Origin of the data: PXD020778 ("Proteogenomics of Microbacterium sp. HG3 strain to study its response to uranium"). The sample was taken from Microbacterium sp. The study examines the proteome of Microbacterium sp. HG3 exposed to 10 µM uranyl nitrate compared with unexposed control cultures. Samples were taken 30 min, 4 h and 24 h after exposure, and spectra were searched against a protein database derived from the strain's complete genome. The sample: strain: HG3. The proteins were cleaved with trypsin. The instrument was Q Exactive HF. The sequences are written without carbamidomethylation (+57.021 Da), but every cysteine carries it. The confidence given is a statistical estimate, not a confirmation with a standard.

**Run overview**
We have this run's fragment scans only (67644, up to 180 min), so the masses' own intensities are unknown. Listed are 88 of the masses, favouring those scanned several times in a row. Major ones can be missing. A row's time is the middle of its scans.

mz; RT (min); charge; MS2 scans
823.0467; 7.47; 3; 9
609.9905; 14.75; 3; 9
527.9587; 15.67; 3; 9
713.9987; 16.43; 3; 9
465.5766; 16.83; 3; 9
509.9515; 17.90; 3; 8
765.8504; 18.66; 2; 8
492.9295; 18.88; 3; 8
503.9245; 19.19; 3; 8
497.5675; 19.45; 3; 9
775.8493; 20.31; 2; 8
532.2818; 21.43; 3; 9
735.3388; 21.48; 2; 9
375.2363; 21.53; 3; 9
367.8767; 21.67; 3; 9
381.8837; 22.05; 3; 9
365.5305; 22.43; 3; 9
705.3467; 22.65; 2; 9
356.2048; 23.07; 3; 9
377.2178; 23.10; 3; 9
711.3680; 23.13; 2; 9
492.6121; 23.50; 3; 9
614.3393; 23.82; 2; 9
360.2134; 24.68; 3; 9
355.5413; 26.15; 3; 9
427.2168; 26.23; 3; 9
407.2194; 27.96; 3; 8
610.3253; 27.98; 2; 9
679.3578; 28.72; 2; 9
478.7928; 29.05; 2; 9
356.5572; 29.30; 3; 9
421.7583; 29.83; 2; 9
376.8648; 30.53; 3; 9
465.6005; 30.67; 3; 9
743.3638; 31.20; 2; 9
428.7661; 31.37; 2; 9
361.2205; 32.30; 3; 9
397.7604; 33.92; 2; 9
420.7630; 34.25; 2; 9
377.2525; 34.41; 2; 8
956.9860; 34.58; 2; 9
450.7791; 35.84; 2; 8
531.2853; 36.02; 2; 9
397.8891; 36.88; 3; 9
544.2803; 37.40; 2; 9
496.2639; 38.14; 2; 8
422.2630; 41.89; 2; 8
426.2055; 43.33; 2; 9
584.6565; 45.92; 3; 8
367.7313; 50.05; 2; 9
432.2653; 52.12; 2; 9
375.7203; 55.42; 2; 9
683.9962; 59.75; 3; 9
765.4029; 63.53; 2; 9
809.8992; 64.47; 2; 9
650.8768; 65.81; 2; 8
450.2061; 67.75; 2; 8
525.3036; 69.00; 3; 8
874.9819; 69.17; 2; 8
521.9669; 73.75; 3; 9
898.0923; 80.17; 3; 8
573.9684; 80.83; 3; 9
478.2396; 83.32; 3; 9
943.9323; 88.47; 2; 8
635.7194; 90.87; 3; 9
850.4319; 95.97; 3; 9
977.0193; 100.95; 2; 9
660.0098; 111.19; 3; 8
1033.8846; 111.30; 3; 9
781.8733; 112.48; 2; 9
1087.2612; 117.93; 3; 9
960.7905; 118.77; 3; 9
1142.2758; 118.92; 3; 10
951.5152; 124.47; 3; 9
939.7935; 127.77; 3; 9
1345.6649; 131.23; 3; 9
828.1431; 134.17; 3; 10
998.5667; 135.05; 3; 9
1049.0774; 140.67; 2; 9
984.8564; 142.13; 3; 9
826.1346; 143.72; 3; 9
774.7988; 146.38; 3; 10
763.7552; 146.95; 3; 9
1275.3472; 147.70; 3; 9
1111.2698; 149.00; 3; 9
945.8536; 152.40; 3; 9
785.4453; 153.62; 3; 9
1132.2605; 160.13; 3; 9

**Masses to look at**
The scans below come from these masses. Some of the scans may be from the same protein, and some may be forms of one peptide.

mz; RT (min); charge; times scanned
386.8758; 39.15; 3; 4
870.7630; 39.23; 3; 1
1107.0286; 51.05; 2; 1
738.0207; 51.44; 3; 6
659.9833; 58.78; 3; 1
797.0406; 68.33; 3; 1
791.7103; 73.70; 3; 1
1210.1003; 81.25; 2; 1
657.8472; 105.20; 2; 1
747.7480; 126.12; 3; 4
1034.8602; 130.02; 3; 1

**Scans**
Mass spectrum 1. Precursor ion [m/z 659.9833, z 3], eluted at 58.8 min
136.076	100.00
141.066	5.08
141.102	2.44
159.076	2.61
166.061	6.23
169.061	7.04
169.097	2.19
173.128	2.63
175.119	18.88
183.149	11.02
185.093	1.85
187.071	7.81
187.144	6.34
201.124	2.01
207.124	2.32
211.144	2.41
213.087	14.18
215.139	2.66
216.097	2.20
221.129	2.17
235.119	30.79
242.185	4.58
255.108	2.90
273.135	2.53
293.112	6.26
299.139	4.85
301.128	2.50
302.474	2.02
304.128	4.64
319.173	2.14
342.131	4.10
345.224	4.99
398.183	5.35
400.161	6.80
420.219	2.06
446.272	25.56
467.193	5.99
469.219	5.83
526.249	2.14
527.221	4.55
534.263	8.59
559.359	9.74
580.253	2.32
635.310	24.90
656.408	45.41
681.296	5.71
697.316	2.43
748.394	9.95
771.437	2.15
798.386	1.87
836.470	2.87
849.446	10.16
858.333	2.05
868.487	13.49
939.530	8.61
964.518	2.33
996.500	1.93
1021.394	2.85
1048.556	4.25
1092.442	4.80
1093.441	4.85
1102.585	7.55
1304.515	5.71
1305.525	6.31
Assignments: immonium Y = 136.076, int AP-CO = 141.102, a2 = 159.076, b2-H2O = 169.061, int AP = 169.097, y1 = 175.119, int PL-CO = 183.149, int PD-CO = 185.093, b2 = 187.071, int LT-CO = 187.144, int PH-CO = 207.124, int PL = 211.144, int PD = 213.087, int LT = 215.139, int PH = 235.119, int HY-CO = 273.135, int YE = 293.112, int HY = 301.128, y3 = 345.224, int PHY = 398.183, y4 = 446.272, int PHYA = 469.219, int YEPH = 527.221, y5 = 559.359, y6 = 656.408, int PHYAPD = 681.296, y7 = 771.437, b7-H2O = 858.333, y8 = 868.487, y9 = 939.530, b8-H2O = 1021.394, b9-H2O = 1092.442, b9-H2O isotope = 1093.441, y10 = 1102.585, b11-H2O = 1304.515, b11-H2O isotope = 1305.525
Ranking:
* EGYYEPHYAPDPLTAVR (likely)
* EGYYEPHYAPDPITAVR (unlikely)
Further peaks fit a co-eluting peptide: LKPDELAGGTFTLTNTGSR, 3+, precursor 660.02. Ions: b2 = 242.185, y3 = 319.173, y4 = 420.219, y5 = 534.263, y6 = 635.310, y7 = 748.394, y8 = 849.446

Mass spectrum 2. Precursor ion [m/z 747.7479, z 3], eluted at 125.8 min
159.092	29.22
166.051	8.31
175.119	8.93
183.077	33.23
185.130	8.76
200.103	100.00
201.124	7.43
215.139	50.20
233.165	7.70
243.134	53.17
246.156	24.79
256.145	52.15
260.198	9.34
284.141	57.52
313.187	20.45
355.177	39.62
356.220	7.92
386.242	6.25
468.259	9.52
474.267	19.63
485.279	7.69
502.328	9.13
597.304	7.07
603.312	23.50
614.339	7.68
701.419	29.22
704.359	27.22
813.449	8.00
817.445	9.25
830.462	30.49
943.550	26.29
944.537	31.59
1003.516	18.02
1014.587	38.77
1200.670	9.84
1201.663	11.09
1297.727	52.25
Assignments: immonium W = 159.092, b2-NH3 = 183.077, int AL = 185.130, b2 = 200.103, int LE-CO = 215.139, int LE = 243.134, int PW-CO = 256.145, y2 = 260.198, int PW = 284.141, b3 = 313.187, int PWA = 355.177, int ELL = 356.220, int LPWA = 468.259, y4 = 502.328, int PWALE = 597.304, y6 = 701.419, y7-NH3 = 813.449, y7 = 830.462, y8 = 943.550, b10 = 944.537, y9 = 1014.587, y10 = 1200.670, y10 isotope = 1201.663, y11 = 1297.727
Ranking:
* AQLFASGVGLPWALEAQELLK (confident)

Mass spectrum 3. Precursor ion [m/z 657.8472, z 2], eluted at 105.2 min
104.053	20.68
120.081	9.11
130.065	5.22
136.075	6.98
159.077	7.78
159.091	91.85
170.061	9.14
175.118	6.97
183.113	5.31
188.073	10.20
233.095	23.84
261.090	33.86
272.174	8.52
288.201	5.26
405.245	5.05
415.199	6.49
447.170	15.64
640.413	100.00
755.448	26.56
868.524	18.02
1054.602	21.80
Assignments: immonium M = 104.053, immonium W = 159.091, y1 = 175.118, a2 = 233.095, b2 = 261.090, int WLD = 415.199, b3 = 447.170, y6 = 640.413, y7 = 755.448, y8 = 868.524, y9 = 1054.602
Ranking:
* MEWLDPLALAR (confident)

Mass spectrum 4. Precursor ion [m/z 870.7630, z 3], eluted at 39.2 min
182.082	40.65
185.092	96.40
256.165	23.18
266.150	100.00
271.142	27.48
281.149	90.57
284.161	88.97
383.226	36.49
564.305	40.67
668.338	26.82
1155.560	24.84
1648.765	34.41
Assignments: y1 = 182.082, int PSV-H2O = 266.150, b3 = 271.142, y2 = 281.149, int PSV = 284.161, y5 = 564.305, b7 = 668.338, b11 = 1155.560
Ranking:
* AAQKGPDTEEKPHDETAQLPSVVY (probable)

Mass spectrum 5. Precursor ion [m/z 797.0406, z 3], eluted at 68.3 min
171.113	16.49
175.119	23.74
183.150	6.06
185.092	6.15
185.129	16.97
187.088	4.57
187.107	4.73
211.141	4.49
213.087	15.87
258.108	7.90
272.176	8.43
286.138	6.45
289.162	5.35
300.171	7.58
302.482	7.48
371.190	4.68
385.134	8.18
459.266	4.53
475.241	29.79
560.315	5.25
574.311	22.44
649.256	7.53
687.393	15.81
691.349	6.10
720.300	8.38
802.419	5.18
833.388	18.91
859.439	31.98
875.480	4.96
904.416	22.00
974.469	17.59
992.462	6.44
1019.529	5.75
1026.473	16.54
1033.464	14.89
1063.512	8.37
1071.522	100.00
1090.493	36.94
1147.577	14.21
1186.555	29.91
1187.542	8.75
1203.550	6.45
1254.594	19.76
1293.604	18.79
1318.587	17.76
Assignments: int GI = 171.113, y1 = 175.119, int DP-CO = 185.092, int AL = 185.129, b3-H2O++ = 187.088, int DP = 213.087, int AEG = 258.108, int GID = 286.138, y2 = 289.162, int LAEG = 371.190, int DPDG = 385.134, y3 = 475.241, y4 = 574.311, b5 = 649.256, y5 = 687.393, b6 = 720.300, y6 = 802.419, b7 = 833.388, y7 = 859.439, b8 = 904.416, y8 = 974.469, b9 = 1033.464, y9 = 1071.522, b10 = 1090.493, y10 = 1186.555, b11 = 1203.550, b12-CH4SO = 1254.594, b12 = 1318.587
Ranking:
* SM(ox)REEALAEGIDPDGDIVWNR (confident)

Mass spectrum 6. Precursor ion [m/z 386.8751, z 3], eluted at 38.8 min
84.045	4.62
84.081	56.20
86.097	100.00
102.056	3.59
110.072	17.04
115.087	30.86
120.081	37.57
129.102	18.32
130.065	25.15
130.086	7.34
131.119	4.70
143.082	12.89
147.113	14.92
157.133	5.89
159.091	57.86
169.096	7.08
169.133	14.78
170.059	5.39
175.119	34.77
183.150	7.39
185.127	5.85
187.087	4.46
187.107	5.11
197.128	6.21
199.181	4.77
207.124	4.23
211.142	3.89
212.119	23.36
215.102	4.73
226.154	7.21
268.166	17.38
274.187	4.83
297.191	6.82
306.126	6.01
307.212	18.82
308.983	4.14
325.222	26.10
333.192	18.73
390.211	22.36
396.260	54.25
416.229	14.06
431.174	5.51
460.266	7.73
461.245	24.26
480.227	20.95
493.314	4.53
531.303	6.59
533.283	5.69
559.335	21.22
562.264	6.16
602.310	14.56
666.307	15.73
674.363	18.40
Assignments: immonium K-NH3 = 84.081, y1-H2O = 129.102, y1-NH3 = 130.086, y1 = 147.113, immonium W = 159.091, b2 = 226.154, int PVA = 268.166, b3-H2O = 307.212, b3 = 325.222, y2 = 333.192, b4 = 396.260, y3-CH4SO = 416.229, int PWM(ox) = 431.174, y3 = 480.227, b5 = 493.314, y4-CH4SO = 602.310, y4 = 666.307
Ranking:
* KPVAPWM(ox)WK (confident)

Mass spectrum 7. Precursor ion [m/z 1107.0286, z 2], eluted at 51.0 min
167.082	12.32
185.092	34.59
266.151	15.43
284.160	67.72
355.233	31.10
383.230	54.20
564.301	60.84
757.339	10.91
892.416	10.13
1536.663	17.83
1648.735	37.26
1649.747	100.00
Assignments: int PSV-H2O = 266.151, int PSV = 284.160, int PSVV = 383.230, y5 = 564.301, b7 = 757.339, b15 = 1648.735, b15 isotope = 1649.747
Ranking:
* GPDTEEKPHDETAQLPSVVY selected as M+1 (possible)

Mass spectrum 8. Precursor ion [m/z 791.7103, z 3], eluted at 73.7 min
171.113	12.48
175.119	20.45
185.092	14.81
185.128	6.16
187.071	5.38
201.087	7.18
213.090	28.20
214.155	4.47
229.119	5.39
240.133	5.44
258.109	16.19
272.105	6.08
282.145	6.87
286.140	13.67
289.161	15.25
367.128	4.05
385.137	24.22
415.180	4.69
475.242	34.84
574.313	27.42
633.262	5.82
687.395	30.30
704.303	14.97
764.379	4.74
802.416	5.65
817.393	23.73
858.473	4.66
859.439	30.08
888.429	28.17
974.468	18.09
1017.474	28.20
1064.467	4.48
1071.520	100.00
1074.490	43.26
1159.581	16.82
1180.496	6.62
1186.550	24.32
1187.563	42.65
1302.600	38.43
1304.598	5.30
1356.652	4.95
Against scan 5, this peptide measures about 15.99 Da lighter. Shared peaks include scan 5's y3, y4, y5, y6, y7, y8, y9 and y10. Shifted by that mass: scan 5's b5 to 633.262, b6 to 704.303, b7 to 817.393, b8 to 888.429, b9 to 1017.474.
Assignments: int GI = 171.113, y1 = 175.119, int AL = 185.128, int EG = 187.071, int EA = 201.087, int ID = 229.119, int AEG = 258.109, int GID = 286.140, y2 = 289.161, int DPDG = 385.137, int EGID = 415.180, y3 = 475.242, y4 = 574.313, b5 = 633.262, y5 = 687.395, b6 = 704.303, y6 = 802.416, b7 = 817.393, y7 = 859.439, b8 = 888.429, y8 = 974.468, b9 = 1017.474, y9 = 1071.520, b10 = 1074.490, a11 = 1159.581, y10 = 1186.550, b11 = 1187.563, b12 = 1302.600, y12 = 1356.652
Ranking:
* SMREEALAEGIDPDGDIVWNR (confident)

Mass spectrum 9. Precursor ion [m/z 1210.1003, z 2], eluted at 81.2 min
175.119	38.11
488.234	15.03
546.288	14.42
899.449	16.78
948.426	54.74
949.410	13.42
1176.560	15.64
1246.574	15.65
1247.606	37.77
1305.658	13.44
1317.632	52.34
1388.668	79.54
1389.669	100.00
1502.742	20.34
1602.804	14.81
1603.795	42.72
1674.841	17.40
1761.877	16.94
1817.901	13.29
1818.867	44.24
Assignments: y1 = 175.119, b5 = 488.234, y4 = 546.288, b10-H2O = 899.449, y8 = 948.426, y10 = 1176.560, y11 = 1247.606, y13 = 1389.669, y14 = 1502.742, y15 = 1603.795, y16 = 1674.841, y17 = 1761.877, y18 = 1818.867
Ranking:
* IATSDLGSATIAAAQ(deam)VSEADELER (possible)
* IATSDLGSATIAAAQVSEADELER selected as M+1 (unlikely)

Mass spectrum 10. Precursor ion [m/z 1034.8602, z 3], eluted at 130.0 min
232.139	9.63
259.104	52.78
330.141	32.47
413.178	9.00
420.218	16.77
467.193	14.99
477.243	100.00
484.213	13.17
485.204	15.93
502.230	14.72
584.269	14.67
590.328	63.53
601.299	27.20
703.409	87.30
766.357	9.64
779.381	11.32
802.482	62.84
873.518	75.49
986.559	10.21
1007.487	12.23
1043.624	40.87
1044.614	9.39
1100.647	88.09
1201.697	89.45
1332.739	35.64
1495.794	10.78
Assignments: y2 = 232.139, b3 = 259.104, b4 = 330.141, b5-H2O = 413.178, y4 = 420.218, y5 = 477.243, b6-H2O = 484.213, b6-NH3 = 485.204, b6 = 502.230, b7-NH3 = 584.269, y6 = 590.328, b7 = 601.299, y7 = 703.409, y8 = 802.482, y9 = 873.518, y11 = 1043.624, y12 = 1100.647, y13 = 1201.697, y14 = 1332.739, y15 = 1495.794
Ranking:
* NSGATAVVEGVGDHALEYMTGGLAVILGSTGR (confident)

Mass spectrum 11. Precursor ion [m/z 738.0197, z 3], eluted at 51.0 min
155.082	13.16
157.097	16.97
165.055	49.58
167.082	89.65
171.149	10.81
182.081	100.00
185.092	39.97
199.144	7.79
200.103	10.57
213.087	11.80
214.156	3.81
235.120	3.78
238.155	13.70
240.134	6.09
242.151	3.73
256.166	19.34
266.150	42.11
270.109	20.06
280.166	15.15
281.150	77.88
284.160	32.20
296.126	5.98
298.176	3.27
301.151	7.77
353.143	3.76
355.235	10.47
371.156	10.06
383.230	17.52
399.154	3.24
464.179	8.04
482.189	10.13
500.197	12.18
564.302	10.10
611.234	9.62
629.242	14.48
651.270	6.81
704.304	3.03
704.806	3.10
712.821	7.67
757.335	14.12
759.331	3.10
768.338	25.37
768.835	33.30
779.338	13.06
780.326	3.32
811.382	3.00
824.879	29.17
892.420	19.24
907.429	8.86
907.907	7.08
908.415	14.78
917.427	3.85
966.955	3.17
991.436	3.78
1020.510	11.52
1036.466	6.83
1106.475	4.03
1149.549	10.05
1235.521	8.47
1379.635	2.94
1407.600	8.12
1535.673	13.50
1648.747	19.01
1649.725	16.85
Relative to scan 4, the neutral mass is about 398.23 Da lighter. Shared peaks include that scan's y1, y2 and y5. Shifted by that mass: scan 4's b7 to 270.109 (b3 here), b11 to 757.335 (b7 here).
Assignments: b2 = 155.082, int PS-CO = 157.097, int PS-H2O = 167.082, int VV-CO = 171.149, y1 = 182.081, int PS = 185.092, int VV = 199.144, int AQ = 200.103, int PD = 213.087, int QL-CO = 214.156, int PH = 235.120, int QL = 242.151, int PSV-H2O = 266.150, b3 = 270.109, int LPS-H2O = 280.166, y2 = 281.150, int PSV = 284.160, int LPS = 298.176, int TAQ = 301.151, b4-H2O = 353.143, b4 = 371.156, int PSVV = 383.230, b5-H2O = 482.189, b5 = 500.197, y5 = 564.302, b6-H2O = 611.234, b6 = 629.242, int PHDETA = 651.270, b13++ = 704.304, b13++ isotope = 704.806, b7 = 757.335, b14-H2O++ = 759.331, b14++ = 768.338, b14++ isotope = 768.835, b15++ = 824.879, b17-H2O++ = 907.907, b17-NH3++ = 908.415, b9 = 991.436, b10 = 1106.475, b11 = 1235.521, b13 = 1407.600, b14 = 1535.673, b15 = 1648.747
Ranking:
* GPDTEEKPHDETAQLPSVVY (confident)

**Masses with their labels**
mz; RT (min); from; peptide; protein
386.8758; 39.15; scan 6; KPVAPWM(ox)WK; cydA
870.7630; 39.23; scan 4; AAQKGPDTEEKPHDETAQLPSVVY; cydA
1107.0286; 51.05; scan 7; GPDTEEKPHDETAQLPSVVY selected as M+1 (uncertain); cydA, if the peptide is right
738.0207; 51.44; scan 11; GPDTEEKPHDETAQLPSVVY; cydA
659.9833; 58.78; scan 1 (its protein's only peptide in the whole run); EGYYEPHYAPDPLTAVR (I or L uncertain); Metal-dependent phosphoesterase (A0A4Y4B4T8) (rests on one peptide)
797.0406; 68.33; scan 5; SM(ox)REEALAEGIDPDGDIVWNR; Glutamate synthase (A0A4Y4B5C8)
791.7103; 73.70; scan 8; SMREEALAEGIDPDGDIVWNR; Glutamate synthase (A0A4Y4B5C8)
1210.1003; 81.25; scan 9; IATSDLGSATIAAAQ(deam)VSEADELER (only a guess); -
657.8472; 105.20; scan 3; MEWLDPLALAR; cydA
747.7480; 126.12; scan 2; AQLFASGVGLPWALEAQELLK; -
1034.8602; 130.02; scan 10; NSGATAVVEGVGDHALEYMTGGLAVILGSTGR; Glutamate synthase (A0A4Y4B5C8)

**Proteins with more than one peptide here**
- Scans 3, 4, 6 and 11: 4 peptides of Cytochrome ubiquinol oxidase subunit I (cydA, A0A4Y4B8E0, Microbacterium maritypicum). These scans cover residues 1-11, 367-375 and 448-471 of its 471 residues. Scan 7 may belong here too.
- Scans 5, 8 and 10: 2 peptides of Glutamate synthase (MLI01_18760, A0A4Y4B5C8, Microbacterium maritypicum). These scans cover residues 1380-1411 and 1498-1518 of its 1525 residues.